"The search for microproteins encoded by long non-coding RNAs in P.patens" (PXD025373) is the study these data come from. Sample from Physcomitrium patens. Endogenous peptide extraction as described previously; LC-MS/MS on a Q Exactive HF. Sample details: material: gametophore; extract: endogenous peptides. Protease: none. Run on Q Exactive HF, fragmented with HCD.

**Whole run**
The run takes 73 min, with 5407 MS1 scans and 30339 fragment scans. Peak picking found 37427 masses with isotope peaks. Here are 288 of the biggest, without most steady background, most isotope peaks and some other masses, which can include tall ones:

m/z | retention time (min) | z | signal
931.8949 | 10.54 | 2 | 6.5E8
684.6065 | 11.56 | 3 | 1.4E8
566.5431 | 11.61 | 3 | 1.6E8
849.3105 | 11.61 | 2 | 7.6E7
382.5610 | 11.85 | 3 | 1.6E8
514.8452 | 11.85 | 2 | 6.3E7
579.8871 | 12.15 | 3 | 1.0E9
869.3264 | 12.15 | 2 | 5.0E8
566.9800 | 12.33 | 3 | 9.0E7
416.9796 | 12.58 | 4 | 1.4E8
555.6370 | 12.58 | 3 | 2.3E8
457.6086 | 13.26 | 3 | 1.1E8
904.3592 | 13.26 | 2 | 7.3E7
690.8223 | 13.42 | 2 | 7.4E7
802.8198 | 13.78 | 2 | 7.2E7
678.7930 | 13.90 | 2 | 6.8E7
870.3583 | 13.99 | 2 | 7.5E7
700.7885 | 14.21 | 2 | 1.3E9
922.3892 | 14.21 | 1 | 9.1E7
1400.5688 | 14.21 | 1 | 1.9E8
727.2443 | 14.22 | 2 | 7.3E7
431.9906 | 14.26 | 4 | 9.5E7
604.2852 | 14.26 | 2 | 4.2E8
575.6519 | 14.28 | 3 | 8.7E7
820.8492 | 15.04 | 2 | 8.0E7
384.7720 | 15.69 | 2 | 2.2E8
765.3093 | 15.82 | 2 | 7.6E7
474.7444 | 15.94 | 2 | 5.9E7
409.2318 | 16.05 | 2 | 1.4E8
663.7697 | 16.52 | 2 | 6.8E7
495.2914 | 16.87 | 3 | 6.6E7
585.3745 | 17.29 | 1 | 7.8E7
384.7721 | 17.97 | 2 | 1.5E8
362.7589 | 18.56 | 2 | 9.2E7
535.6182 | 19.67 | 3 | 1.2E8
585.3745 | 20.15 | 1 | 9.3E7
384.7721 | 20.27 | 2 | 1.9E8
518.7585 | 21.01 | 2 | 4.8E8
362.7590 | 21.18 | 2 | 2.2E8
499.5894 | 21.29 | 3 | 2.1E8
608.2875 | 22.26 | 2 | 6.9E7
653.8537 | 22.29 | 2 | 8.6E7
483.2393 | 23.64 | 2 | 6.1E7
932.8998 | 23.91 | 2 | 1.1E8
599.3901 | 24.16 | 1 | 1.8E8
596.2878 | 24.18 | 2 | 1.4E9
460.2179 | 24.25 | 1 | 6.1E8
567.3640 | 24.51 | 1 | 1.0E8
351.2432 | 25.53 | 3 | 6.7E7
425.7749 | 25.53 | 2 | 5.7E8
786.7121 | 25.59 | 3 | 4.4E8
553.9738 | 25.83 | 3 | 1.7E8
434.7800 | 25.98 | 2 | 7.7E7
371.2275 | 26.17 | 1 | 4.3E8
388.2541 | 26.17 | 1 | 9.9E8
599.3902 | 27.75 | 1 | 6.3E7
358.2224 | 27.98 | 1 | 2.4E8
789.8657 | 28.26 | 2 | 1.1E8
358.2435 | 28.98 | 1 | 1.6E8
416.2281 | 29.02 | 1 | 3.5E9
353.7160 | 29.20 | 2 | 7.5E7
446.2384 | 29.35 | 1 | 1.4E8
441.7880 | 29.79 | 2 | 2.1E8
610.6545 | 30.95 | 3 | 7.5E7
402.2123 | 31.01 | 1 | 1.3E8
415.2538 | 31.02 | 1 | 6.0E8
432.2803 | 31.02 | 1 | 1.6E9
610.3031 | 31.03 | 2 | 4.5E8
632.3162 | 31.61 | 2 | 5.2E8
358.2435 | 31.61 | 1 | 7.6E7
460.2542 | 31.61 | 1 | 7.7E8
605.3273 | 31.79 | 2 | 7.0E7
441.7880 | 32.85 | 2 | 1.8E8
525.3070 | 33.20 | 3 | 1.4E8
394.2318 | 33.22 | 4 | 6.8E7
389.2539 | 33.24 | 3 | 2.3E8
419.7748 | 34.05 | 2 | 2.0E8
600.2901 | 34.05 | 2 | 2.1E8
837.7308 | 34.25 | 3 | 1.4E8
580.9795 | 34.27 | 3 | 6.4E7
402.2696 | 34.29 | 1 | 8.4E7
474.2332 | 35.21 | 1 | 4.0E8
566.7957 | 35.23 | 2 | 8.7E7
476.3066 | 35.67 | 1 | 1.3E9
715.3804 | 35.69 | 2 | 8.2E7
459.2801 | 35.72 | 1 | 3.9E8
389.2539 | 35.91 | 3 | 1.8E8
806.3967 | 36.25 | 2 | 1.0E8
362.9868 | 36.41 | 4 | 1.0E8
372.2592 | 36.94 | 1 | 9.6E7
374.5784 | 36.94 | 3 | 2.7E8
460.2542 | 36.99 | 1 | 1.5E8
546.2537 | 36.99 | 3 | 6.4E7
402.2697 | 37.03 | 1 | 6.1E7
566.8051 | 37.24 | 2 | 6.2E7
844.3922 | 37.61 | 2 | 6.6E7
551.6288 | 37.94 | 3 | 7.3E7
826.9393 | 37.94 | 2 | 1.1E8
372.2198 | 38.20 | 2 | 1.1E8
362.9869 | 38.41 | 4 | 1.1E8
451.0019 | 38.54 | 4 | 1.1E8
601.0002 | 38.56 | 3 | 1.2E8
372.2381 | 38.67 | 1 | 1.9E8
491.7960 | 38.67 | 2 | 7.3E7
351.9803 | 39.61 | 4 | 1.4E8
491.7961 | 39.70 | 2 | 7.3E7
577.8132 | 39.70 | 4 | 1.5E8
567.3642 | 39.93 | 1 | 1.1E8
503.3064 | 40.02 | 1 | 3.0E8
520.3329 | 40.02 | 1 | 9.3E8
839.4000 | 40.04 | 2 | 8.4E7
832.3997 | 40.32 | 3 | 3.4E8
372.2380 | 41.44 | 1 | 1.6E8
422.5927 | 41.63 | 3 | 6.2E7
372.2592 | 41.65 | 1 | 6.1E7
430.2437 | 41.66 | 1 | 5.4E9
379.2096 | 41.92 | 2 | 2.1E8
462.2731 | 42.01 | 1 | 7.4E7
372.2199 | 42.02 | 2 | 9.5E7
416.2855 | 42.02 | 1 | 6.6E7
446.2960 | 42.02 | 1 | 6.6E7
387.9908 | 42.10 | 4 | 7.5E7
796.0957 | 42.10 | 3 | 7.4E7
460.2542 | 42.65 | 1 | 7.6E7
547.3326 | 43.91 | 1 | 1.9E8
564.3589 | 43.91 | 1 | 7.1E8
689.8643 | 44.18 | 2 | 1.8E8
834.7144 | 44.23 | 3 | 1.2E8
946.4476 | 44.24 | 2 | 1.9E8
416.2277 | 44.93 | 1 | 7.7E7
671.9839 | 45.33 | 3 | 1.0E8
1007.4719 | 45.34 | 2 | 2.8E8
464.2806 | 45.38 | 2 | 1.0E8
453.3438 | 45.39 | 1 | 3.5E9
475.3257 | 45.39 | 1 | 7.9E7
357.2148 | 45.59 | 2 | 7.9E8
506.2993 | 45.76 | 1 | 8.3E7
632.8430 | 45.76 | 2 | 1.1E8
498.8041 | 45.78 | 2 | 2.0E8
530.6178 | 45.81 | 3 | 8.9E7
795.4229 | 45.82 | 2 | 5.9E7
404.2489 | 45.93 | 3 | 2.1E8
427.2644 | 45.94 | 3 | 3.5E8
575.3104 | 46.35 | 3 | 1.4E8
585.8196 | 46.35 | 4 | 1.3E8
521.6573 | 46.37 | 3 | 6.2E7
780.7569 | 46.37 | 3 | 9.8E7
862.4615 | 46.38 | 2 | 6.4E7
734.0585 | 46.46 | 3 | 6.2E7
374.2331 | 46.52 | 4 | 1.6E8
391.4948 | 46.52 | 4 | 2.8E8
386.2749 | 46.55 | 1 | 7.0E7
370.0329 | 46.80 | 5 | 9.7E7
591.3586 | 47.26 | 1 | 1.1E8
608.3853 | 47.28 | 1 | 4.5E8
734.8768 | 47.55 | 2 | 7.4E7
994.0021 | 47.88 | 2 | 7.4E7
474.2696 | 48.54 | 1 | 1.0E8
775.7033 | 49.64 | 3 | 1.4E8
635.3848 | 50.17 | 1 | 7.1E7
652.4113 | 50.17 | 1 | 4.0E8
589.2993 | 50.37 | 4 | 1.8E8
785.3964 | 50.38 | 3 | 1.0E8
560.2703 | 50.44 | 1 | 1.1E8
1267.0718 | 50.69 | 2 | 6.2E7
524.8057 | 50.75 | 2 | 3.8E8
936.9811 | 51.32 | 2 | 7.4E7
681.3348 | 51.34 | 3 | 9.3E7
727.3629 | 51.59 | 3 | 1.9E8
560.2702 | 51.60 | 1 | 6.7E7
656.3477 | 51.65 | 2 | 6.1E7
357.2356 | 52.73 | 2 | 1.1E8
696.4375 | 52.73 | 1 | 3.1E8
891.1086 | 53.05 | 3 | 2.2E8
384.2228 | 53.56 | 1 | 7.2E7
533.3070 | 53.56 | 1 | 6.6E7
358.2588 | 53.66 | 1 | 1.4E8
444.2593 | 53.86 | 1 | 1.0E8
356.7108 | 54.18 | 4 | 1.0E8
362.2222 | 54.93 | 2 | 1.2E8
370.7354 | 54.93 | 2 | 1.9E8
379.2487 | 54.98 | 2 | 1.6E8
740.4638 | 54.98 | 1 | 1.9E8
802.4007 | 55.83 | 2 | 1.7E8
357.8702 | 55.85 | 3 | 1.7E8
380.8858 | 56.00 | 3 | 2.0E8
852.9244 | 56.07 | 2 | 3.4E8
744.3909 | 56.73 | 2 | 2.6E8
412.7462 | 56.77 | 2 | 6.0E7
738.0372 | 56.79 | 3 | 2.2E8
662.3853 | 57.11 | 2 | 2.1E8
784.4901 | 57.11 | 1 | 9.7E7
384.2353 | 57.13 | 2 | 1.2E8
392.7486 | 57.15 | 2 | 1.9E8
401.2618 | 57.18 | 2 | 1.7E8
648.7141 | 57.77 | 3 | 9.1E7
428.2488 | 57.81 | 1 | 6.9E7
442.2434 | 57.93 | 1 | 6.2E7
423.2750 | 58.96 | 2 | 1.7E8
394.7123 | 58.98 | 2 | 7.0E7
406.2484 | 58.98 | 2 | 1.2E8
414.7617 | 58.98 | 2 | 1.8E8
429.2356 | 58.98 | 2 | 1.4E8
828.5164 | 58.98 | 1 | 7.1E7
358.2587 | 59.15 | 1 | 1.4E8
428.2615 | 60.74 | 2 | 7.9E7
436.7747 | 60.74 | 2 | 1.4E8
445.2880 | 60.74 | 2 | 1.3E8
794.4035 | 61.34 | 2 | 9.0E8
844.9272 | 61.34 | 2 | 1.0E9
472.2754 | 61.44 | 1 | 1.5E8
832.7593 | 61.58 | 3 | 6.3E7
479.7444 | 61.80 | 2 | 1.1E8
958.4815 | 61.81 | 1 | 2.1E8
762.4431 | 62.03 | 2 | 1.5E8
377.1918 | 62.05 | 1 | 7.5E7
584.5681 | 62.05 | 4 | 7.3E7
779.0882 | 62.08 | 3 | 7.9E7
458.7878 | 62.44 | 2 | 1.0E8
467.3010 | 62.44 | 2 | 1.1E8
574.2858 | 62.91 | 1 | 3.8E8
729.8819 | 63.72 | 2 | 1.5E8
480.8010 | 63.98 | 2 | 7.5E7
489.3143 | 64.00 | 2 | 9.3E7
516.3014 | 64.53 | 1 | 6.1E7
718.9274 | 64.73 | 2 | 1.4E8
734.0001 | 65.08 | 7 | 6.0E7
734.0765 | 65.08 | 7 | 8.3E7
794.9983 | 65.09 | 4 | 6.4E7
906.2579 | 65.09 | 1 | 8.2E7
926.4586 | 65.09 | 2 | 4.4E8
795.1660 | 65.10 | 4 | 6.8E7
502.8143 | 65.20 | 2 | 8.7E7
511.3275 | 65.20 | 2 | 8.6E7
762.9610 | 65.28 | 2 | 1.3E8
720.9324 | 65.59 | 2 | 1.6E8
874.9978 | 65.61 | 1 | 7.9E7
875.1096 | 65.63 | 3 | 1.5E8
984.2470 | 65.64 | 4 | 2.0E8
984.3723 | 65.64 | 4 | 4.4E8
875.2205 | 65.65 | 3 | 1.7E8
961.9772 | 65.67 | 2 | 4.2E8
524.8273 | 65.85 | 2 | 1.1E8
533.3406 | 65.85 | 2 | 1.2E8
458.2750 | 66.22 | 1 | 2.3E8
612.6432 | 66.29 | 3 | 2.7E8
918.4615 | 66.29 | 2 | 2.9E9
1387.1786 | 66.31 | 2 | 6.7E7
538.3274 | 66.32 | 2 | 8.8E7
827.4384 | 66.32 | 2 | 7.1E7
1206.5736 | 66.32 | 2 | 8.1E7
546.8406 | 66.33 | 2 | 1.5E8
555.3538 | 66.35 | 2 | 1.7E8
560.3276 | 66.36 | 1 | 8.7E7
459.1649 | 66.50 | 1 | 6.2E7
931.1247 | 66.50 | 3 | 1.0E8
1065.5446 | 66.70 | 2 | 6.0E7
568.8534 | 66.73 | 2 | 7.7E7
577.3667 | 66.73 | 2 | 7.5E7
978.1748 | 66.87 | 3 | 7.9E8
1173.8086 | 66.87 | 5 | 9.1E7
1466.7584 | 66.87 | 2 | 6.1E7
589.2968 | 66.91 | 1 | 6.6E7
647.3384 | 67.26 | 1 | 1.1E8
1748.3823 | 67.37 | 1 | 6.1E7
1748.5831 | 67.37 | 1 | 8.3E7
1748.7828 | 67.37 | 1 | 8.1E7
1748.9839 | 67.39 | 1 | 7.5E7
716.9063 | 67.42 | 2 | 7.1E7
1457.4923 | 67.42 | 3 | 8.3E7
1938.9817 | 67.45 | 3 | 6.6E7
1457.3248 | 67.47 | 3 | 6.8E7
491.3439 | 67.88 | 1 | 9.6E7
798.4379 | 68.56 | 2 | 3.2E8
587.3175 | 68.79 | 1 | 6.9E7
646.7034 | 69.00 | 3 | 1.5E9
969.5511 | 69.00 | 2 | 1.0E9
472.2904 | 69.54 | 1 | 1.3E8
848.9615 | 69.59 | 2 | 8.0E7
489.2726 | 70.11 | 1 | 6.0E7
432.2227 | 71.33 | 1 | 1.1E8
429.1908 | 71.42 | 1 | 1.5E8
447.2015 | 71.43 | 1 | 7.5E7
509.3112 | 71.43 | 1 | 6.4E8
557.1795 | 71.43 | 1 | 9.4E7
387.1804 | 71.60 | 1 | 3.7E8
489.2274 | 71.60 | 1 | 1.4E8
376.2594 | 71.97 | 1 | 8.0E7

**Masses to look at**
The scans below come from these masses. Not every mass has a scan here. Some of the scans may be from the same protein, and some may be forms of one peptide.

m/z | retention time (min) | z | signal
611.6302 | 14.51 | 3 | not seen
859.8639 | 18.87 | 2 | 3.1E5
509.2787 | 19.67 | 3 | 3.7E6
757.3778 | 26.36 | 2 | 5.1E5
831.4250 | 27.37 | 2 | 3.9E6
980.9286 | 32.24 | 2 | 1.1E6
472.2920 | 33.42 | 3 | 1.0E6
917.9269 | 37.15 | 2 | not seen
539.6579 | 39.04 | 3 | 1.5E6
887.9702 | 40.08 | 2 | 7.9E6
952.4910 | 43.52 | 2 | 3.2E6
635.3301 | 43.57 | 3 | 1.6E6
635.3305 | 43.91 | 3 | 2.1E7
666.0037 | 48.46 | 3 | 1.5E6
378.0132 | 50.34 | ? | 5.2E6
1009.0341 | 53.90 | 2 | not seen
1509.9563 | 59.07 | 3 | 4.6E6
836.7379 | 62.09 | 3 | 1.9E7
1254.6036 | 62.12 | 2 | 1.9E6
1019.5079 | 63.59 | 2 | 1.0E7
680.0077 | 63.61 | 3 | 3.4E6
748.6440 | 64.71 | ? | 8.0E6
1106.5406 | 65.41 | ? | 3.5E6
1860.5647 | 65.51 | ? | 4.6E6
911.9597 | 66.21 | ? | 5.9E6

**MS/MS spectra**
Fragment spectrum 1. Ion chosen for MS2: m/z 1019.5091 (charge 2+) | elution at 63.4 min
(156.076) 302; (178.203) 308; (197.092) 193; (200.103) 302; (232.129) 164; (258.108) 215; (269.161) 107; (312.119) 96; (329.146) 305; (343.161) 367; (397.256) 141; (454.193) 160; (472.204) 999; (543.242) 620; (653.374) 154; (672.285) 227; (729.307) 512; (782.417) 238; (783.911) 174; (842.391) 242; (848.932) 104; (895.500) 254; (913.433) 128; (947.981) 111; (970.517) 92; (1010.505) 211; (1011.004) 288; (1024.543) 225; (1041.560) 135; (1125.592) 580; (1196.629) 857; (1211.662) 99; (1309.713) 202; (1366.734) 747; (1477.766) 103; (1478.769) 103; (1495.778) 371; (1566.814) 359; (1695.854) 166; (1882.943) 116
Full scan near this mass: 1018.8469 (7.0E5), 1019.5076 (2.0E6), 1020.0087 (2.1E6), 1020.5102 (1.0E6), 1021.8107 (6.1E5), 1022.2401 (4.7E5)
Proposed sequence: [Acetyl]-TAQEAEGLATELEQQKLH
Match probability: 0.99
Ions assigned: 156.076 y1+, 269.161 y2+, 397.256 y3+, 653.374 y5+, 782.417 y6+, 895.500 y7+, 1024.543 y8+, 1125.592 y9+, 1196.629 y10+, 1309.713 y11+, 1366.734 y12+, 1495.778 y13+, 1566.814 y14+, 783.911 y14++, 1695.854 y15+, 947.981 y17++, 343.161 b3+, 472.204 b4+, 543.242 b5+, 672.285 b6+, 729.307 b7+, 842.391 b8+, 913.433 b9+, 1882.943 b17+, 1477.766 y13-H2O+, 197.092 b2-H2O+, 454.193 b4-H2O+, 1010.505 parent-H2O++, 1011.004 parent-NH3++, 200.103 int. AQ, 258.108 int. QE, 329.146 int. AQE, 1478.769 y13-H2O+ 13C

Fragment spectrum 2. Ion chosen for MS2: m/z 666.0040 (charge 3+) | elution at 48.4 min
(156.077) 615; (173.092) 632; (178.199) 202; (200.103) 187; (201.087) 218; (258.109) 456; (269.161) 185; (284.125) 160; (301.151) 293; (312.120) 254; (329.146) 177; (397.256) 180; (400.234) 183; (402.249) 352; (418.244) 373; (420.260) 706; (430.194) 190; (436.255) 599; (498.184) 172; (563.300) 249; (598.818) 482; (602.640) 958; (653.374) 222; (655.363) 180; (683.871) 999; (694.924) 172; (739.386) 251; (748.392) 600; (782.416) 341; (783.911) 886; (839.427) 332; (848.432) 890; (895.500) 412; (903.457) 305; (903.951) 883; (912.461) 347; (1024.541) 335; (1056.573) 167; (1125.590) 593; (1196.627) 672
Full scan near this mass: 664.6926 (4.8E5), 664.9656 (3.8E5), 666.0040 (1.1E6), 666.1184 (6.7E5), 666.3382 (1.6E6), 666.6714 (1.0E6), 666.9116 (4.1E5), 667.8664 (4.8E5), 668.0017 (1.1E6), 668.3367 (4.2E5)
Relative to scan 1, this peptide measures about 42.01 Da lighter. The peaks in common include that scan's y3+, y5+, y6+, y7+, y8+, y9+, y10+ and y14++. Moved by the same mass: scan 1's b3+ to 301.151, b4+ to 430.194.
Proposed sequence: TAQEAEGLATELEQQKLH
Match probability: 0.99
Ions assigned: 156.077 y1+, 269.161 y2+, 397.256 y3+, 653.374 y5+, 782.416 y6+, 895.500 y7+, 1024.541 y8+, 1125.590 y9+, 563.300 y9++, 1196.627 y10+, 598.818 y10++, 655.363 y11++, 683.871 y12++, 748.392 y13++, 783.911 y14++, 848.432 y15++, 912.461 y16++, 173.092 b2+, 301.151 b3+, 430.194 b4+, 739.386 y13-H2O++, 839.427 y15-H2O++, 903.457 y16-H2O++, 903.951 y16-NH3++, 284.125 b3-NH3+, 200.103 int. AQ, 201.087 int. EA, 258.109 int. QE, 329.146 int. AQE

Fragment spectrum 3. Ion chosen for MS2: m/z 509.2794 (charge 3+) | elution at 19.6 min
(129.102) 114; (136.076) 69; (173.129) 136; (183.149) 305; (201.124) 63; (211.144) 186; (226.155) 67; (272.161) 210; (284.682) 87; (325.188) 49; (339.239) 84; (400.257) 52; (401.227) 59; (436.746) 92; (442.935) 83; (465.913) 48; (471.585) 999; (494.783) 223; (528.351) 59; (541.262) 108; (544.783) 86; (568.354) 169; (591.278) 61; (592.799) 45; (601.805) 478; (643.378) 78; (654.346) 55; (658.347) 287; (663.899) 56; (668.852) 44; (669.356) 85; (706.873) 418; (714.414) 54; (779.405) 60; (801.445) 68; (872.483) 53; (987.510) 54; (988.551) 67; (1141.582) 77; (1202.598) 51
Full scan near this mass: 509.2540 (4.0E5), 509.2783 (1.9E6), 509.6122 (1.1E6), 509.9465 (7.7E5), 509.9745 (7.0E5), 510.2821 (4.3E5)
Proposed sequence: IPINTDASADKKPVG
Match probability: 0.99
Ions assigned: 272.161 y3+, 400.257 y4+, 528.351 y5+, 643.378 y6+, 714.414 y7+, 801.445 y8+, 401.227 y8++, 872.483 y9+, 436.746 y9++, 987.510 y10+, 544.783 y11++, 1202.598 y12+, 601.805 y12++, 658.347 y13++, 706.873 y14++, 471.585 y14+++, 211.144 b2+, 654.346 b6+, 592.799 y12-H2O++, 183.149 a2+, 226.155 int. KP, 325.188 int. PIN, 541.262 int. PINTD

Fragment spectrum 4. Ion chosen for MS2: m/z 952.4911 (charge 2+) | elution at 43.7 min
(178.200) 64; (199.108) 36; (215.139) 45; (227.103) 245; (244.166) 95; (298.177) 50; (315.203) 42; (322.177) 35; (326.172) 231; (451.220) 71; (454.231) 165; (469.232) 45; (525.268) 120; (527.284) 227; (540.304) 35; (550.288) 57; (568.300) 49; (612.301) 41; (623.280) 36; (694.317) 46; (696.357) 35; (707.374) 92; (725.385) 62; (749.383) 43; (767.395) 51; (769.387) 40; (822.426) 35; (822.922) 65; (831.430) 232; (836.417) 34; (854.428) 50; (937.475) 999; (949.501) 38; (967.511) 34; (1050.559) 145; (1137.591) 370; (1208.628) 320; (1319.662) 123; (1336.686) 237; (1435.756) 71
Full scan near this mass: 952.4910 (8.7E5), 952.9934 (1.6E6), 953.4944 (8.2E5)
Proposed sequence: ELPEVQASLPANQPDAPK
Match probability: 0.99
Ions assigned: 244.166 y2+, 315.203 y3+, 527.284 y5+, 769.387 y7+, 937.475 y9+, 1050.559 y10+, 1137.591 y11+, 1208.628 y12+, 1336.686 y13+, 1435.756 y14+, 831.430 y16++, 469.232 b4+, 568.300 b5+, 696.357 b6+, 767.395 b7+, 854.428 b8+, 967.511 b9+, 298.177 y3-NH3+, 1319.662 y13-NH3+, 822.922 y16-NH3++, 322.177 b3-H2O+, 451.220 b4-H2O+, 550.288 b5-H2O+, 749.383 b7-H2O+, 836.417 b8-H2O+, 949.501 b9-H2O+, 215.139 a2+, 540.304 a5+, 199.108 int. PE-CO, 227.103 int. PE, 326.172 int. PEV, 454.231 int. PEVQ, 525.268 int. PEVQA, 612.301 int. PEVQAS, 623.280 int. PANQPD

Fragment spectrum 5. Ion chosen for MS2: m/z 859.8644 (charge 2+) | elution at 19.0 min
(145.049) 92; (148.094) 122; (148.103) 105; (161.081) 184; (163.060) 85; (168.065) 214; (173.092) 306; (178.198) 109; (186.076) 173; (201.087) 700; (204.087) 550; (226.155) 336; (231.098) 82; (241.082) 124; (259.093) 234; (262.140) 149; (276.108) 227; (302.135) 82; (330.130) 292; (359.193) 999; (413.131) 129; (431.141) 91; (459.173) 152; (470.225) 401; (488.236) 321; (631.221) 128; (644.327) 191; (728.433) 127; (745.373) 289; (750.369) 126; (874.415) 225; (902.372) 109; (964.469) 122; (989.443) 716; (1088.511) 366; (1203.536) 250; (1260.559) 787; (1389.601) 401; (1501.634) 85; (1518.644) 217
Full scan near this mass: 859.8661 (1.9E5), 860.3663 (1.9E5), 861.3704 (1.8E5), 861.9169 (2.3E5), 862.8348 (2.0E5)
Proposed sequence: AEEEGDVDETGVEPKD
Match probability: 0.99
Ions assigned: 262.140 y2+, 359.193 y3+, 488.236 y4+, 644.327 y6+, 745.373 y7+, 874.415 y8+, 989.443 y9+, 1088.511 y10+, 1203.536 y11+, 1260.559 y12+, 1389.601 y13+, 1518.644 y14+, 201.087 b2+, 330.130 b3+, 459.173 b4+, 631.221 b6+, 470.225 y4-H2O+, 173.092 a2+, 302.135 a3+, 226.155 int. PK, 231.098 int. ET, 241.082 int. EE-H2O, 259.093 int. EE, 431.141 int. EEGD

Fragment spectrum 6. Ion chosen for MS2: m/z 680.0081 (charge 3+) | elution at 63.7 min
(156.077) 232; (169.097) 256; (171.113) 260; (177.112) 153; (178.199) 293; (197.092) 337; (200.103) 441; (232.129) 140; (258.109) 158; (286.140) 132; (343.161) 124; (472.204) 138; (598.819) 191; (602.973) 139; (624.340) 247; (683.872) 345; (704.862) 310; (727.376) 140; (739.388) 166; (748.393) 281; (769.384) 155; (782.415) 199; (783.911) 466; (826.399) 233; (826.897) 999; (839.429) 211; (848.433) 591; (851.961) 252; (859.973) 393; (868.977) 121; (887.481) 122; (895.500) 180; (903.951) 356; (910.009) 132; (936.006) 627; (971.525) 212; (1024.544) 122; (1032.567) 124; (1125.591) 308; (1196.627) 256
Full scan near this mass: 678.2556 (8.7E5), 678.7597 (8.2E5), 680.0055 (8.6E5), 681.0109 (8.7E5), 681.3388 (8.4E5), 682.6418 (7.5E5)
The same neutral mass as scan 1, at another charge and at about the same time. Shared peaks include that scan's b4+, y1+, y6+, y7+, y8+, y9+, y10+ and y14++.
Proposed sequence: [Acetyl]-TAQEAEGLATELEQQKLH
Match probability: 0.99
Ions assigned: 156.077 y1+, 782.415 y6+, 895.500 y7+, 1024.544 y8+, 1125.591 y9+, 1196.627 y10+, 598.819 y10++, 683.872 y12++, 748.393 y13++, 783.911 y14++, 848.433 y15++, 343.161 b3+, 472.204 b4+, 739.388 y13-H2O++, 839.429 y15-H2O++, 903.951 y16-NH3++, 197.092 b2-H2O+, 171.113 int. GL, 200.103 int. AQ, 258.109 int. QE

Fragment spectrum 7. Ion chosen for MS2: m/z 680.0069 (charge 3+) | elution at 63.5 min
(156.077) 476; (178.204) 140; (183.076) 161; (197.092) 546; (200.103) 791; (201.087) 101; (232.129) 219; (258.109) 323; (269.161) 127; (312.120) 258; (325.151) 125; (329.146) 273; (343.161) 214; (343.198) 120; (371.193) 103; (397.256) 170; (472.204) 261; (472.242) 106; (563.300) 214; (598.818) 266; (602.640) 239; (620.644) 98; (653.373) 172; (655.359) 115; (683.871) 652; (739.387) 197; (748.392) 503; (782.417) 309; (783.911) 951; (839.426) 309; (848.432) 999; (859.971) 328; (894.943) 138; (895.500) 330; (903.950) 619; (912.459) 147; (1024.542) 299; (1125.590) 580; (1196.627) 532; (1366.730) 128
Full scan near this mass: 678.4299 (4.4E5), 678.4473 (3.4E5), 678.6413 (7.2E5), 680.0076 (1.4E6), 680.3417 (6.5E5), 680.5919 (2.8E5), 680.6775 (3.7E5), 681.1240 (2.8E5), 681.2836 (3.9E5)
The same precursor as scan 6 and at about the same time. Shared peaks include that scan's y8+, y9+, y10+, y10++, y12++, y13++, y14++ and y15++.
Proposed sequence: [Acetyl]-TAQEAEGLATELEQQKLH
Match probability: 0.99
Ions assigned: 156.077 y1+, 269.161 y2+, 397.256 y3+, 653.373 y5+, 782.417 y6+, 895.500 y7+, 1024.542 y8+, 1125.590 y9+, 563.300 y9++, 1196.627 y10+, 598.818 y10++, 655.359 y11++, 1366.730 y12+, 683.871 y12++, 748.392 y13++, 783.911 y14++, 848.432 y15++, 912.459 y16++, 343.161 b3+, 472.204 b4+, 739.387 y13-H2O++, 839.426 y15-H2O++, 903.950 y16-NH3++, 197.092 b2-H2O+, 325.151 b3-H2O+, 183.076 int. EA-H2O, 200.103 int. AQ, 201.087 int. EA, 258.109 int. QE, 329.146 int. AQE, 343.198 int. GLAT, 371.193 int. LEQ

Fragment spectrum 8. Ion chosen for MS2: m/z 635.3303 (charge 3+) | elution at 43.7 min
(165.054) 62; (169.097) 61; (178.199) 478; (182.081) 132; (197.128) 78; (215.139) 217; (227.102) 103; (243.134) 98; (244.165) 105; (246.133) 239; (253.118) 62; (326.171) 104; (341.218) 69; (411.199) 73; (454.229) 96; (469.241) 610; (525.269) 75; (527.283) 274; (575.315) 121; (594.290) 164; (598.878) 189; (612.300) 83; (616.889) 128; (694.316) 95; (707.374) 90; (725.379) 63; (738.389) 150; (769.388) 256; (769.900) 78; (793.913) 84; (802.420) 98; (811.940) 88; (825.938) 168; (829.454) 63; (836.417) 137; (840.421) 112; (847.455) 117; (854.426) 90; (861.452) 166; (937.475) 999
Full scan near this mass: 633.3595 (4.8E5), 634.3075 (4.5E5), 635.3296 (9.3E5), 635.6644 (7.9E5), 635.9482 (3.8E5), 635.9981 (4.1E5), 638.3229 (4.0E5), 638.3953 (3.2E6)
The same neutral mass as scan 4, in a different charge state and at about the same time. Recurring here: that scan's b8+, y2+, y5+, y7+ and y9+.
Proposed sequence: ELPEVQASLPANQPDAPK
Match probability: 0.90
Ions assigned: 244.165 y2+, 527.283 y5+, 769.388 y7+, 840.421 y8+, 937.475 y9+, 469.241 y9++, 243.134 b2+, 854.426 b8+, 836.417 b8-H2O+, 215.139 a2+, 169.097 int. PA, 227.102 int. PE, 326.171 int. PEV, 411.199 int. PANQ, 454.229 int. PEVQ, 525.269 int. PEVQA, 612.300 int. PEVQAS

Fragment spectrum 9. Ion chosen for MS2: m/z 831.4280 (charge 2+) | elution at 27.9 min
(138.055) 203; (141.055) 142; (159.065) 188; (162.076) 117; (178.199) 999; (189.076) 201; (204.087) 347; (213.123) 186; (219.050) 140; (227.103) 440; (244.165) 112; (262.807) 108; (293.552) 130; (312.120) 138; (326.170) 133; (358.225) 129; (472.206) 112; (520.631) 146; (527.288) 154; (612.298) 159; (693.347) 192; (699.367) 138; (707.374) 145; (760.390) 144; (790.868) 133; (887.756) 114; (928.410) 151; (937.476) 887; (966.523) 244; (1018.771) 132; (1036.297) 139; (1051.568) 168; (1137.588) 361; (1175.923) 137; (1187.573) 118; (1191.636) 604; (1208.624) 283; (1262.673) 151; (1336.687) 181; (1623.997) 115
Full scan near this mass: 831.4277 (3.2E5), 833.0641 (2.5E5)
Compared with scan 4, this peptide measures about 242.13 Da lighter. Shared peaks include that scan's y2+, y5+, y9+, y11+, y12+ and y13+. Shifted by that mass: scan 4's b4+ to 227.103 (b2+ here), b5+ to 326.170 (b3+ here), b8+ to 612.298 (b6+ here).
Proposed sequence: PEVQASLPANQPDAPK
Match probability: 0.99
Ions assigned: 244.165 y2+, 527.288 y5+, 937.476 y9+, 1137.588 y11+, 1208.624 y12+, 1336.687 y13+, 227.103 b2+, 326.170 b3+, 612.298 b6+, 707.374 b7-H2O+

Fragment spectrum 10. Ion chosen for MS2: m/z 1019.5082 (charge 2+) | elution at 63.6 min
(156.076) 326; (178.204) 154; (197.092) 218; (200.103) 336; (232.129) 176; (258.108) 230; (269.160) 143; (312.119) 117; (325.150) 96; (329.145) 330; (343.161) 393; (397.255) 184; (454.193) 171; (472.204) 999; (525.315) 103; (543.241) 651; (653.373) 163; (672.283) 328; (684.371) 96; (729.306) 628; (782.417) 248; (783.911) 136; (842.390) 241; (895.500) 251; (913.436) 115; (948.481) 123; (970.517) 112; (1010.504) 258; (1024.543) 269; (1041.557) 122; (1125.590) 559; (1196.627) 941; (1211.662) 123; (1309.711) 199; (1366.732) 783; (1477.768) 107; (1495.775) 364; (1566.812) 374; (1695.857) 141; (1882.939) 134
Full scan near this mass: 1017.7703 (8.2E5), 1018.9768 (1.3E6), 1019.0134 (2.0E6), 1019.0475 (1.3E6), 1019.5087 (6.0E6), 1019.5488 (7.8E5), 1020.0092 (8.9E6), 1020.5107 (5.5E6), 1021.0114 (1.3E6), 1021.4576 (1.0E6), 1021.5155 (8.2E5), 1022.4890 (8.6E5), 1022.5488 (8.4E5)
The same neutral mass as scan 6, at another charge and at about the same time. Shared peaks include that scan's b4+, y1+, y6+, y7+, y8+, y9+, y10+ and y14++.
Proposed sequence: [Acetyl]-TAQEAEGLATELEQQKLH
Match probability: 0.99
Ions assigned: 156.076 y1+, 269.160 y2+, 397.255 y3+, 525.315 y4+, 653.373 y5+, 782.417 y6+, 895.500 y7+, 1024.543 y8+, 1125.590 y9+, 1196.627 y10+, 1309.711 y11+, 1366.732 y12+, 1495.775 y13+, 1566.812 y14+, 783.911 y14++, 1695.857 y15+, 343.161 b3+, 472.204 b4+, 543.241 b5+, 672.283 b6+, 729.306 b7+, 842.390 b8+, 1882.939 b17+, 1477.768 y13-H2O+, 197.092 b2-H2O+, 325.150 b3-H2O+, 454.193 b4-H2O+, 1010.504 parent-H2O++, 200.103 int. AQ, 258.108 int. QE, 329.145 int. AQE

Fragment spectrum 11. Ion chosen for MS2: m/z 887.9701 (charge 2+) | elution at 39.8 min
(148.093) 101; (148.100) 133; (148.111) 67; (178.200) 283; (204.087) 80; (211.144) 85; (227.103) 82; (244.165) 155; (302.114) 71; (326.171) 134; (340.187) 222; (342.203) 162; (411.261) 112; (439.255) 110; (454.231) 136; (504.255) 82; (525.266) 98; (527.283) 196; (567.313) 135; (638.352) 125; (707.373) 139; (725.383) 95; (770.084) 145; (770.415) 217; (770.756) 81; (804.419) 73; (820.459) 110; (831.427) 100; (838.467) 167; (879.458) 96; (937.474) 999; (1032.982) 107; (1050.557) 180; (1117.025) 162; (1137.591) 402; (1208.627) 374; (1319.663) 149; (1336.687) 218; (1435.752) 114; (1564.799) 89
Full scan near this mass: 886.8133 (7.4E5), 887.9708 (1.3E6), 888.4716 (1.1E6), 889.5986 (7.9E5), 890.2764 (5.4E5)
Relative to scan 9, this peptide measures about 113.08 Da heavier. Recurring here: scan 9's y2+, y5+, y9+, y11+, y12+ and y13+. Shifted by that mass: scan 9's b2+ to 340.187 (b3+ here), b3+ to 439.255 (b4+ here), b6+ to 725.383 (b7+ here).
Proposed sequence: LPEVQASLPANQPDAPK
Match probability: 0.99
Ions assigned: 244.165 y2+, 527.283 y5+, 937.474 y9+, 1050.557 y10+, 1137.591 y11+, 1208.627 y12+, 1336.687 y13+, 1435.752 y14+, 1564.799 y15+, 831.427 y16++, 211.144 b2+, 340.187 b3+, 439.255 b4+, 567.313 b5+, 638.352 b6+, 725.383 b7+, 838.467 b8+, 1319.663 y13-NH3+, 707.373 b7-H2O+, 820.459 b8-H2O+, 411.261 a4+, 879.458 parent-NH3++, 227.103 int. PE, 326.171 int. PEV, 454.231 int. PEVQ, 525.266 int. PEVQA

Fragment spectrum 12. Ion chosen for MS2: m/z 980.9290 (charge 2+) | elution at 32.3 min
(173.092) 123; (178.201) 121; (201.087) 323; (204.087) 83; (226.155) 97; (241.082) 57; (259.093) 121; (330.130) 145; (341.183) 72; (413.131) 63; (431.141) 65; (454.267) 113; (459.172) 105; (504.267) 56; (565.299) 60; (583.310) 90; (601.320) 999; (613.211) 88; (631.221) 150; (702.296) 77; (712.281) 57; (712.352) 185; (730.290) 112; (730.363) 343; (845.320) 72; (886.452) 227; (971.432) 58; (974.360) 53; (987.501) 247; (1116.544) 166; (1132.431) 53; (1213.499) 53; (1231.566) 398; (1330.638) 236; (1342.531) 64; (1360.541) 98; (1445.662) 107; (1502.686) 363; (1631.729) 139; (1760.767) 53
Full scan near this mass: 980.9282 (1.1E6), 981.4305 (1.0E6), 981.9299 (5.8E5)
Compared with scan 5, the neutral mass is about 242.13 Da heavier. Shared peaks include scan 5's b2+, b3+, b4+ and b6+. Moved by the same mass: scan 5's y2+ to 504.267 (y4+ here), y3+ to 601.320 (y5+ here), y4+ to 730.363 (y6+ here), y6+ to 886.452 (y8+ here), y7+ to 987.501 (y9+ here).
Proposed sequence: AEEEGDVDETGVEPKDIE
Match probability: 0.99
Ions assigned: 504.267 y4+, 601.320 y5+, 730.363 y6+, 886.452 y8+, 987.501 y9+, 1116.544 y10+, 1231.566 y11+, 1330.638 y12+, 1445.662 y13+, 1502.686 y14+, 1631.729 y15+, 1760.767 y16+, 201.087 b2+, 330.130 b3+, 459.172 b4+, 631.221 b6+, 730.290 b7+, 845.320 b8+, 974.360 b9+, 1132.431 b11+, 1360.541 b13+, 583.310 y5-H2O+, 712.352 y6-H2O+, 613.211 b6-H2O+, 712.281 b7-H2O+, 1342.531 b13-H2O+, 173.092 a2+, 702.296 a7+, 226.155 int. PK, 241.082 int. EE-H2O, 259.093 int. EE, 341.183 int. PKD, 431.141 int. EEGD, 454.267 int. VEPK

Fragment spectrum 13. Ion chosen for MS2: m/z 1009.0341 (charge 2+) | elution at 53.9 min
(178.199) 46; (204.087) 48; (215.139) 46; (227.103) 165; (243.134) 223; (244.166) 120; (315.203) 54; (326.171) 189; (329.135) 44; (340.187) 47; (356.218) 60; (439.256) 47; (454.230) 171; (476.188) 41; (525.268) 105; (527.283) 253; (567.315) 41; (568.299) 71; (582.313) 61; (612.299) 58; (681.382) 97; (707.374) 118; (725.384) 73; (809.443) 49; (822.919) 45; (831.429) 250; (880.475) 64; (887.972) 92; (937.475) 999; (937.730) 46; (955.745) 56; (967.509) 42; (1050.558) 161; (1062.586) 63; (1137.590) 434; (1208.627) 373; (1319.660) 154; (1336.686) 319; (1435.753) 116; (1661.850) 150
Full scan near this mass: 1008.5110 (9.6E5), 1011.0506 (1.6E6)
Relative to scan 8, the neutral mass is about 113.08 Da heavier. Shared peaks include that scan's y2+, y5+ and y9+. Shifted by that mass: that scan's b2+ to 356.218 (b3+ here), b8+ to 967.509 (b9+ here).
Proposed sequence: LELPEVQASLPANQPDAPK
Match probability: 0.99
Ions assigned: 244.166 y2+, 315.203 y3+, 527.283 y5+, 937.475 y9+, 1050.558 y10+, 1137.590 y11+, 1208.627 y12+, 1336.686 y13+, 1435.753 y14+, 1661.850 y16+, 831.429 y16++, 887.972 y17++, 243.134 b2+, 356.218 b3+, 582.313 b5+, 681.382 b6+, 809.443 b7+, 880.475 b8+, 967.509 b9+, 1319.660 y13-NH3+, 822.919 y16-NH3++, 1062.586 b10-H2O+, 215.139 a2+, 227.103 int. PE, 326.171 int. PEV, 340.187 int. ELP, 439.256 int. LPEV, 454.230 int. PEVQ, 525.268 int. PEVQA, 612.299 int. PEVQAS

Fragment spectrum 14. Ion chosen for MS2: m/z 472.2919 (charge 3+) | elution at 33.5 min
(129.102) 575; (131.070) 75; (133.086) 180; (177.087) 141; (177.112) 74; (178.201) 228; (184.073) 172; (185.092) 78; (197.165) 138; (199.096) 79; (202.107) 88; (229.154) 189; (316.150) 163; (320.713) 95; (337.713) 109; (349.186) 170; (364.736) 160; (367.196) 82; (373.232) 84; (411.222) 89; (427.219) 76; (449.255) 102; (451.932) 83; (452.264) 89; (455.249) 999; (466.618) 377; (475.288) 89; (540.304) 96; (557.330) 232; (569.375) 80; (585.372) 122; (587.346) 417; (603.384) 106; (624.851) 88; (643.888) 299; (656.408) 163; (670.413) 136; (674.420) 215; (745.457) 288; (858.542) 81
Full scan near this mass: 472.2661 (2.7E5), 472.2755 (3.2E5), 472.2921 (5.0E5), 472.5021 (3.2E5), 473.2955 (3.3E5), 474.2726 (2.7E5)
Proposed sequence: KISDLLAAKKVASA
Match probability: 0.99
Ions assigned: 177.087 y2+, 475.288 y5+, 603.384 y6+, 674.420 y7+, 337.713 y7++, 745.457 y8+, 373.232 y8++, 858.542 y9+, 587.346 y12++, 643.888 y13++, 557.330 b5+, 670.413 b6+, 585.372 y6-H2O+, 656.408 y7-H2O+, 427.219 b4-NH3+, 540.304 b5-NH3+, 466.618 parent-NH3+++, 316.150 int. ISD

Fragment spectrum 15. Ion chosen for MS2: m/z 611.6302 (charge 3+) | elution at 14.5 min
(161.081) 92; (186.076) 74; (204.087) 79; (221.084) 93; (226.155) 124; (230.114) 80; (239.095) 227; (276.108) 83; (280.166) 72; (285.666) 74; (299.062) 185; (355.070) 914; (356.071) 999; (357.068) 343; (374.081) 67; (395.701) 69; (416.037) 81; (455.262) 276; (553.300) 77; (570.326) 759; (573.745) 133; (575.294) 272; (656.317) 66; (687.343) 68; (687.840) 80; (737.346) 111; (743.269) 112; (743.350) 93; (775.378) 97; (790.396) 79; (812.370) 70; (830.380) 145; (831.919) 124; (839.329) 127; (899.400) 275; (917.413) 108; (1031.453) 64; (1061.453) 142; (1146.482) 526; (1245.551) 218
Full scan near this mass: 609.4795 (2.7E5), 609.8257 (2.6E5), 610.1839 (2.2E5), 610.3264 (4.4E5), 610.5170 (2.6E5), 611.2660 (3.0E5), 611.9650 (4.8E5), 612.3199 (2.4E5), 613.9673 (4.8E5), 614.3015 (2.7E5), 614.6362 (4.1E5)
Proposed sequence: EPVPHNSSSNDVPKTQP
Match probability: 0.60
Runners-up: none of these (prob. 0.40)
Ions assigned: 570.326 y5+, 285.666 y5++, 455.262 y4-H2O+, 553.300 y5-NH3+, 656.317 b6-H2O+, 743.350 b7-H2O+, 830.380 b8-H2O+, 917.413 b9-H2O+, 1031.453 b10-H2O+, 1146.482 b11-H2O+, 573.745 b11-H2O++, 1245.551 b12-H2O+

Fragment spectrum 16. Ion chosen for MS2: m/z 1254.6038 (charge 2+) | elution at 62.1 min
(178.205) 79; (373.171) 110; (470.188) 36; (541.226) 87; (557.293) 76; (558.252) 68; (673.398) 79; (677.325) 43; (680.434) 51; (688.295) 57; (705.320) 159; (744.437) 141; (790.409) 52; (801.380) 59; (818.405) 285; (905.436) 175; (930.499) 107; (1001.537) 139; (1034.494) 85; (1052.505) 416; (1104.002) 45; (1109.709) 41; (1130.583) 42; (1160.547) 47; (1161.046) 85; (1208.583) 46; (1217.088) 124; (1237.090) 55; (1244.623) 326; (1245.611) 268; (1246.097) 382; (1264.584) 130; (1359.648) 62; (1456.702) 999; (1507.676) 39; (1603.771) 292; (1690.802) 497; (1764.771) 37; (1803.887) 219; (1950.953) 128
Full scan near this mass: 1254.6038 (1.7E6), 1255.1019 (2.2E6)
Proposed sequence: KEDNAFLSFPDNEAGEASQRILG
Match probability: 0.99
Ions assigned: 673.398 y6+, 744.437 y7+, 930.499 y9+, 1001.537 y10+, 1130.583 y11+, 1244.623 y12+, 1359.648 y13+, 1456.702 y14+, 1603.771 y15+, 1690.802 y16+, 1803.887 y17+, 1950.953 y18+, 373.171 b3+, 558.252 b5+, 705.320 b6+, 818.405 b7+, 905.436 b8+, 1052.505 b9+, 1264.584 b11+, 1507.676 b13+, 1764.771 b16+, 1104.002 b20++, 1160.547 b21++, 1217.088 b22++, 470.188 b4-NH3+, 541.226 b5-NH3+, 688.295 b6-NH3+, 801.380 b7-NH3+, 1034.494 b9-H2O+, 1208.583 b22-NH3++, 677.325 a6+, 790.409 a7+, 1246.097 parent-NH3++, 1161.046 b21++ 13C

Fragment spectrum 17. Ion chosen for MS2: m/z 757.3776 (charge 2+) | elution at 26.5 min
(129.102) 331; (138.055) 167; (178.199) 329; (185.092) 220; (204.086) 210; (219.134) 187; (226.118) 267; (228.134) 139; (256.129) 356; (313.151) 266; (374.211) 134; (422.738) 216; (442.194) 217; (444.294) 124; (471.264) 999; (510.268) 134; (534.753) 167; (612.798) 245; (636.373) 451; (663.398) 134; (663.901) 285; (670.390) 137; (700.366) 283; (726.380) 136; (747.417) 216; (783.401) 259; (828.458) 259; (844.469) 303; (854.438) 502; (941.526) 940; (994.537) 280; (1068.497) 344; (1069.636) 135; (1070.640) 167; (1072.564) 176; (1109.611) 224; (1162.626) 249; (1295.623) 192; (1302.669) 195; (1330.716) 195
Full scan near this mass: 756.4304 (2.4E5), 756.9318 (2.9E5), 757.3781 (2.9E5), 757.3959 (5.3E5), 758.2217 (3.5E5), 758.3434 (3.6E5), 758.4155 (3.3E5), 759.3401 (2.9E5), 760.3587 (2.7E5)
Proposed sequence: [Acetyl]-AAAGEPQKGTDVGAVT
Match probability: 0.90
Ions assigned: 219.134 y2+, 1072.564 y11+, 185.092 b2+, 256.129 b3+, 313.151 b4+, 442.194 b5+, 1068.497 b11+, 534.753 b11++, 612.798 b13++, 1295.623 b14+, 228.134 a3+
Further peaks fit a co-eluting peptide: KDPPPPPPPAPAPAPPPPRPPPS [z=3] - 747.417 y7+, 844.469 y8+, 941.526 y9+, 994.537 b10+, 1109.611 y11+, 1162.626 b12+, 1330.716 b14+

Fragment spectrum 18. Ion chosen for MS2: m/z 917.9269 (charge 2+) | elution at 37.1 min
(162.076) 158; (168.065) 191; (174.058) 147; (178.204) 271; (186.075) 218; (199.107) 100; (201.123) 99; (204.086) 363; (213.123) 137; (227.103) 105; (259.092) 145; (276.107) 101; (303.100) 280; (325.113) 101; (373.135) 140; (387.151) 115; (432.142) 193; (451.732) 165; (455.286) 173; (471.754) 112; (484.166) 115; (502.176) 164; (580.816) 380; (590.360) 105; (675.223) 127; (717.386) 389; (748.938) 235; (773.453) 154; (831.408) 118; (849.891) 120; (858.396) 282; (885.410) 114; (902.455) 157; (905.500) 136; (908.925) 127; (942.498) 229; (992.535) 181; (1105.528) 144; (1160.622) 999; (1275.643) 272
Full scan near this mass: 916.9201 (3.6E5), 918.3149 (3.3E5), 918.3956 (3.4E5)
Proposed sequence: [Acetyl]-MEEQDPASSIDRSKVT
Match probability: 0.99
Ions assigned: 590.360 y5+, 905.500 y8+, 992.535 y9+, 1160.622 y11+, 580.816 y11++, 1275.643 y12+, 174.058 b1+, 303.100 b2+, 432.142 b3+, 675.223 b5+, 858.396 b15++, 201.123 y2-H2O+, 908.925 parent-H2O++, 259.092 int. EE, 373.135 int. EQD, 387.151 int. EEQ, 502.176 int. EEQD

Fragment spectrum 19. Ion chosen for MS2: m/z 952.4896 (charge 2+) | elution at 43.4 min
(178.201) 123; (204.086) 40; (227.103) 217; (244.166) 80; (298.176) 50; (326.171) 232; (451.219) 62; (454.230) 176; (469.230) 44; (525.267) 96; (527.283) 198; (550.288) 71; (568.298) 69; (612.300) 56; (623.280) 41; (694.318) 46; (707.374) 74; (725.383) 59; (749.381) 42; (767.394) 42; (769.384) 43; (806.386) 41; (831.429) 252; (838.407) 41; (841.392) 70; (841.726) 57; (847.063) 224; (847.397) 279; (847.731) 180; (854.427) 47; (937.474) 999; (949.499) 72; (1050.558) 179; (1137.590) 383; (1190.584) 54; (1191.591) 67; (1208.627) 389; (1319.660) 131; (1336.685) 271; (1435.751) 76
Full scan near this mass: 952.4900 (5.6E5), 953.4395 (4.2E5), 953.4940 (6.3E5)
Same precursor as scan 4 and at about the same time. The peaks in common include scan 4's y7+, y9+, y10+, y11+, y12+, y13+, y14+ and y16++.
Proposed sequence: ELPEVQASLPANQPDAPK
Match probability: 0.99
Ions assigned: 244.166 y2+, 527.283 y5+, 769.384 y7+, 937.474 y9+, 1050.558 y10+, 1137.590 y11+, 1208.627 y12+, 1336.685 y13+, 1435.751 y14+, 831.429 y16++, 469.230 b4+, 568.298 b5+, 767.394 b7+, 854.427 b8+, 298.176 y3-NH3+, 1191.591 y12-NH3+, 1319.660 y13-NH3+, 451.219 b4-H2O+, 550.288 b5-H2O+, 749.381 b7-H2O+, 949.499 b9-H2O+, 227.103 int. PE, 326.171 int. PEV, 454.230 int. PEVQ, 525.267 int. PEVQA, 612.300 int. PEVQAS, 623.280 int. PANQPD

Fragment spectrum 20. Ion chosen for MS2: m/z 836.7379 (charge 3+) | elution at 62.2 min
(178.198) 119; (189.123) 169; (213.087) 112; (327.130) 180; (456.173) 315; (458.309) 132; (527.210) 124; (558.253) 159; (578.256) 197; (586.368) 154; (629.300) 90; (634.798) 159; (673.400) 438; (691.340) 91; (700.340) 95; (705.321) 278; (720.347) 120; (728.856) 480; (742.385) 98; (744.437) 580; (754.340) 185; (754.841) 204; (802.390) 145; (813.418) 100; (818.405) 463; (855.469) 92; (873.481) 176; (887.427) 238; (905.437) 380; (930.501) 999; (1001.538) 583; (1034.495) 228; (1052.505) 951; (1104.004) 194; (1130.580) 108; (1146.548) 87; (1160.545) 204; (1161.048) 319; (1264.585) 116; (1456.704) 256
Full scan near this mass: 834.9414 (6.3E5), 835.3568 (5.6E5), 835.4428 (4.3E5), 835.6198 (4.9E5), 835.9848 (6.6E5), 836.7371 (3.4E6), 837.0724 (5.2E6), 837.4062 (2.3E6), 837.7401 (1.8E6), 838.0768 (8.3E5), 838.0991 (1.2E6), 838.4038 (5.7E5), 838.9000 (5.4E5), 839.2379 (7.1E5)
The same neutral mass as scan 16, at another charge and at about the same time. The peaks in common include that scan's b20++, b21++, y6+, y7+, y9+, y10+, y11+ and y14+.
Proposed sequence: KEDNAFLSFPDNEAGEASQRILG
Match probability: 0.99
Ions assigned: 189.123 y2+, 458.309 y4+, 586.368 y5+, 673.400 y6+, 744.437 y7+, 873.481 y8+, 930.501 y9+, 1001.538 y10+, 1130.580 y11+, 1456.704 y14+, 728.856 y14++, 802.390 y15++, 558.253 b5+, 705.321 b6+, 818.405 b7+, 905.437 b8+, 1052.505 b9+, 1264.585 b11+, 754.340 b13++, 1104.004 b20++, 1160.545 b21++, 855.469 y8-H2O+, 720.347 y14-NH3++, 887.427 b8-H2O+, 1034.495 b9-H2O+, 213.087 int. PD, 327.130 int. PDN, 456.173 int. PDNE, 527.210 int. PDNEA, 754.841 b13++ 13C, 1161.048 b21++ 13C

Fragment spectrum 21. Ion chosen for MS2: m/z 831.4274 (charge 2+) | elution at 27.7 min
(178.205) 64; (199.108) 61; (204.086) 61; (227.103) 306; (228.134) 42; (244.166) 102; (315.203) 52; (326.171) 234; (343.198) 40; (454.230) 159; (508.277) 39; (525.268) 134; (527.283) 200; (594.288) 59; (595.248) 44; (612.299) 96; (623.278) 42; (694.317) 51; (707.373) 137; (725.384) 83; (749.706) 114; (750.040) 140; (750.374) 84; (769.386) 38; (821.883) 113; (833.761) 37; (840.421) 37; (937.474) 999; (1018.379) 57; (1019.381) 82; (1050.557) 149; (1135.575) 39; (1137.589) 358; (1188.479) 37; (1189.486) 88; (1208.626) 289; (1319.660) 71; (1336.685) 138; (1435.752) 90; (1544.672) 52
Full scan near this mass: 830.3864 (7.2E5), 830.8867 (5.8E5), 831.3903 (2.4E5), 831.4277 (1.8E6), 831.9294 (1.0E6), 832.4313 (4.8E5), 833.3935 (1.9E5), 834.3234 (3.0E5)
The same precursor as scan 9 and at about the same time. Recurring here: scan 9's b3+, b6+, y2+, y5+, y9+, y11+, y12+ and y13+.
Proposed sequence: PEVQASLPANQPDAPK
Match probability: 0.99
Ions assigned: 244.166 y2+, 315.203 y3+, 527.283 y5+, 769.386 y7+, 840.421 y8+, 937.474 y9+, 1050.557 y10+, 1137.589 y11+, 1208.626 y12+, 1336.685 y13+, 1435.752 y14+, 227.103 b2+, 326.171 b3+, 454.230 b4+, 525.268 b5+, 612.299 b6+, 725.384 b7+, 1135.575 b11+, 1319.660 y13-NH3+, 594.288 b6-H2O+, 707.373 b7-H2O+, 199.108 a2+, 228.134 int. VQ, 623.278 int. PANQPD

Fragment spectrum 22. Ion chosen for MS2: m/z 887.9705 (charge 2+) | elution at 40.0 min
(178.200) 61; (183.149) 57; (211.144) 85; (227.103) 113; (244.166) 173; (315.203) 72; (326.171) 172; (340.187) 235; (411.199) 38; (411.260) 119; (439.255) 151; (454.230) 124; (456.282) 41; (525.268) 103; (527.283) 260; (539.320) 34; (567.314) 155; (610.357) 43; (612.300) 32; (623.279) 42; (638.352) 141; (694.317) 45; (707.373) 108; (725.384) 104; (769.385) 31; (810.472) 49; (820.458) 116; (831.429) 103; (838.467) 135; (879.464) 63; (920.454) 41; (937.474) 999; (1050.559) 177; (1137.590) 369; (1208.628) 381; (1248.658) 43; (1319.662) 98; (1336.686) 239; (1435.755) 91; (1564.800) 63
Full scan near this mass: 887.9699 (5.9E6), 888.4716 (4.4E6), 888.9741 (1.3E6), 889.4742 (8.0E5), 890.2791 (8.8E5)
Same precursor as scan 11 and at about the same time. Recurring here: that scan's y9+, y10+, y11+, y12+, y13+, y14+, y15+ and y16++.
Proposed sequence: LPEVQASLPANQPDAPK
Match probability: 0.99
Ions assigned: 244.166 y2+, 315.203 y3+, 527.283 y5+, 769.385 y7+, 937.474 y9+, 1050.559 y10+, 1137.590 y11+, 1208.628 y12+, 1336.686 y13+, 1435.755 y14+, 1564.800 y15+, 831.429 y16++, 211.144 b2+, 340.187 b3+, 439.255 b4+, 567.314 b5+, 638.352 b6+, 725.384 b7+, 838.467 b8+, 1248.658 b12+, 920.454 y9-NH3+, 1319.662 y13-NH3+, 707.373 b7-H2O+, 820.458 b8-H2O+, 183.149 a2+, 411.260 a4+, 539.320 a5+, 610.357 a6+, 810.472 a8+, 879.464 parent-NH3++, 227.103 int. PE, 326.171 int. PEV, 411.199 int. PANQ, 454.230 int. PEVQ, 525.268 int. PEVQA, 612.300 int. PEVQAS, 623.279 int. PANQPD

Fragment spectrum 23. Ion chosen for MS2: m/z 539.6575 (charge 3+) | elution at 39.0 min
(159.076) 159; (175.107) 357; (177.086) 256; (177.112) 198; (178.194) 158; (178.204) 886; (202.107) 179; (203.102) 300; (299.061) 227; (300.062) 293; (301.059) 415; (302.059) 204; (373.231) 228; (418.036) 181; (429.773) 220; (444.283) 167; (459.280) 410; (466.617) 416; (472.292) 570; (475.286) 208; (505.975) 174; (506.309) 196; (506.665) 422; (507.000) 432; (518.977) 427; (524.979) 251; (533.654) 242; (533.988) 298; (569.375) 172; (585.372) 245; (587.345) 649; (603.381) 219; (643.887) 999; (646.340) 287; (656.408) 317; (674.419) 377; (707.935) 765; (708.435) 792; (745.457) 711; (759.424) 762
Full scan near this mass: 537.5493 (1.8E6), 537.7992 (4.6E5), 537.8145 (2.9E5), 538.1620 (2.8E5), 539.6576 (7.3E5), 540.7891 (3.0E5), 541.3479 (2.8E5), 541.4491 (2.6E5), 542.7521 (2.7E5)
Against scan 14, the neutral mass is about 202.10 Da heavier. The peaks in common include scan 14's y2+, y5+, y6+, y7+, y8+, y8++, y12++ and y13++. Moved by the same mass: that scan's b5+ to 759.424 (b7+ here).
Proposed sequence: TTKISDLLAAKKVASA
Match probability: 0.99
Ions assigned: 177.086 y2+, 475.286 y5+, 603.381 y6+, 674.419 y7+, 745.457 y8+, 373.231 y8++, 429.773 y9++, 587.345 y12++, 643.887 y13++, 707.935 y14++, 472.292 y14+++, 505.975 y15+++, 203.102 b2+, 444.283 b4+, 646.340 b6+, 759.424 b7+, 159.076 y2-H2O+, 585.372 y6-H2O+, 656.408 y7-H2O+, 175.107 a2+, 533.654 parent-H2O+++, 506.309 y15+++ 13C, 533.988 parent-H2O+++ 13C, 708.435 y14++ 13C

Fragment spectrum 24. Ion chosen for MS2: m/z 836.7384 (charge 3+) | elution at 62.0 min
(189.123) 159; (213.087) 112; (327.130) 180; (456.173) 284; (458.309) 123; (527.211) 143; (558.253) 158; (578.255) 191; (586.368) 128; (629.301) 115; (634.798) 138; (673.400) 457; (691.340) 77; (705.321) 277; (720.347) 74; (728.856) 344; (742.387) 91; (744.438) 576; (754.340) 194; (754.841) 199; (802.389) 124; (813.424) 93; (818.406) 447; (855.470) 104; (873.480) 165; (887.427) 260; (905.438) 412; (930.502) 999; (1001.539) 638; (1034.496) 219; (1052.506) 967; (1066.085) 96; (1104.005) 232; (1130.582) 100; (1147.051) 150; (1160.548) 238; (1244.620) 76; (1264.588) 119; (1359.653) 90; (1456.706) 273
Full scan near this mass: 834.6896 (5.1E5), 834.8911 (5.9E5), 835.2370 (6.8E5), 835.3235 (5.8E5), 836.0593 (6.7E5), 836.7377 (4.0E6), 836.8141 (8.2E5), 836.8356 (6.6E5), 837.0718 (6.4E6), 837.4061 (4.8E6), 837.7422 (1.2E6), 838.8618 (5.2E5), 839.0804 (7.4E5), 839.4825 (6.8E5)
Same neutral mass as scan 16, in a different charge state and at about the same time. Shared peaks include scan 16's y6+, y7+, y9+, y10+, y11+, y12+, y13+ and y14+.
Proposed sequence: KEDNAFLSFPDNEAGEASQRILG
Match probability: 0.99
Ions assigned: 189.123 y2+, 458.309 y4+, 586.368 y5+, 673.400 y6+, 744.438 y7+, 873.480 y8+, 930.502 y9+, 1001.539 y10+, 1130.582 y11+, 1244.620 y12+, 1359.653 y13+, 1456.706 y14+, 728.856 y14++, 802.389 y15++, 558.253 b5+, 705.321 b6+, 818.406 b7+, 905.438 b8+, 1052.506 b9+, 1264.588 b11+, 754.340 b13++, 1104.005 b20++, 1160.548 b21++, 855.470 y8-H2O+, 720.347 y14-NH3++, 887.427 b8-H2O+, 1034.496 b9-H2O+, 213.087 int. PD, 327.130 int. PDN, 456.173 int. PDNE, 527.211 int. PDNEA, 754.841 b13++ 13C

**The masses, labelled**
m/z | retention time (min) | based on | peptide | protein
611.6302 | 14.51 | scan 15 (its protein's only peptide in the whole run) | EPVPHNSSSNDVPKTQP (uncertain) | Uncharacterized protein (A9SWL2), if the peptide is right (rests on one peptide)
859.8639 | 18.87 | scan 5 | AEEEGDVDETGVEPKD | NAC-A/B domain-containing protein (A0A2K1K7Z6)
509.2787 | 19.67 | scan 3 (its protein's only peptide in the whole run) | IPINTDASADKKPVG | NTMC2Type1.2 (rests on one peptide)
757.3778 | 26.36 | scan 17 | [Acetyl]-AAAGEPQKGTDVGAVT | GSTZ1
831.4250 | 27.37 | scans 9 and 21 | PEVQASLPANQPDAPK | GSTZ1
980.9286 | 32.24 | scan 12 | AEEEGDVDETGVEPKDIE | NAC-A/B domain-containing protein (A0A2K1K7Z6)
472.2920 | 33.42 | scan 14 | KISDLLAAKKVASA | phosphoglycolate phosphatase (A9RXK5)
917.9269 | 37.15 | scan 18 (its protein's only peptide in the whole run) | [Acetyl]-MEEQDPASSIDRSKVT | PHOTB1 (rests on one peptide)
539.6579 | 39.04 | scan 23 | TTKISDLLAAKKVASA | phosphoglycolate phosphatase (A9RXK5)
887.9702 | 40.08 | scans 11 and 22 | LPEVQASLPANQPDAPK | GSTZ1
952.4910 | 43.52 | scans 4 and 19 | ELPEVQASLPANQPDAPK | GSTZ1
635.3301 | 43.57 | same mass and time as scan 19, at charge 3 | ELPEVQASLPANQPDAPK | GSTZ1
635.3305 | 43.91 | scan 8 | ELPEVQASLPANQPDAPK | GSTZ1
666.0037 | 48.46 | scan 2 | TAQEAEGLATELEQQKLH | NAC-A/B domain-containing protein (A0A2K1K7Z6)
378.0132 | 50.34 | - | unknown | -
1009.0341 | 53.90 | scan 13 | LELPEVQASLPANQPDAPK | GSTZ1
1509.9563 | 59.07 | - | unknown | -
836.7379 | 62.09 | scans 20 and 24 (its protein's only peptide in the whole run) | KEDNAFLSFPDNEAGEASQRILG | Uncharacterized protein (A0A2K1KI33) (rests on one peptide)
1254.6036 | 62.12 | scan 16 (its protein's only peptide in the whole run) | KEDNAFLSFPDNEAGEASQRILG | Uncharacterized protein (A0A2K1KI33) (rests on one peptide)
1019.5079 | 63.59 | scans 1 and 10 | [Acetyl]-TAQEAEGLATELEQQKLH | NAC-A/B domain-containing protein (A0A2K1K7Z6)
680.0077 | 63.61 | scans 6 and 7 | [Acetyl]-TAQEAEGLATELEQQKLH | NAC-A/B domain-containing protein (A0A2K1K7Z6)
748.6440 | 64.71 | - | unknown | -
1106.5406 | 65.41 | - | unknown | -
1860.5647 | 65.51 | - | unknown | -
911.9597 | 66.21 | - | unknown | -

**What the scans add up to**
- Scans 1, 2, 5, 6, 7, 10 and 12: 3 peptides of NAC-A/B domain-containing protein (LOC112285852, A0A2K1K7Z6). These scans cover residues 2-19 and 155-172 of its 205 residues.
- Scans 4, 8, 9, 11, 13, 17, 19, 21 and 22: 5 peptides of Glutathione S-transferase zeta 1 (GSTZ1, A9TX47). These scans cover residues 2-17 and 207-225 of its 225 residues.
- Scans 14 and 23: 2 peptides of phosphoglycolate phosphatase (LOC112290966, A9RXK5). These scans cover residues 354-369 of its 369 residues.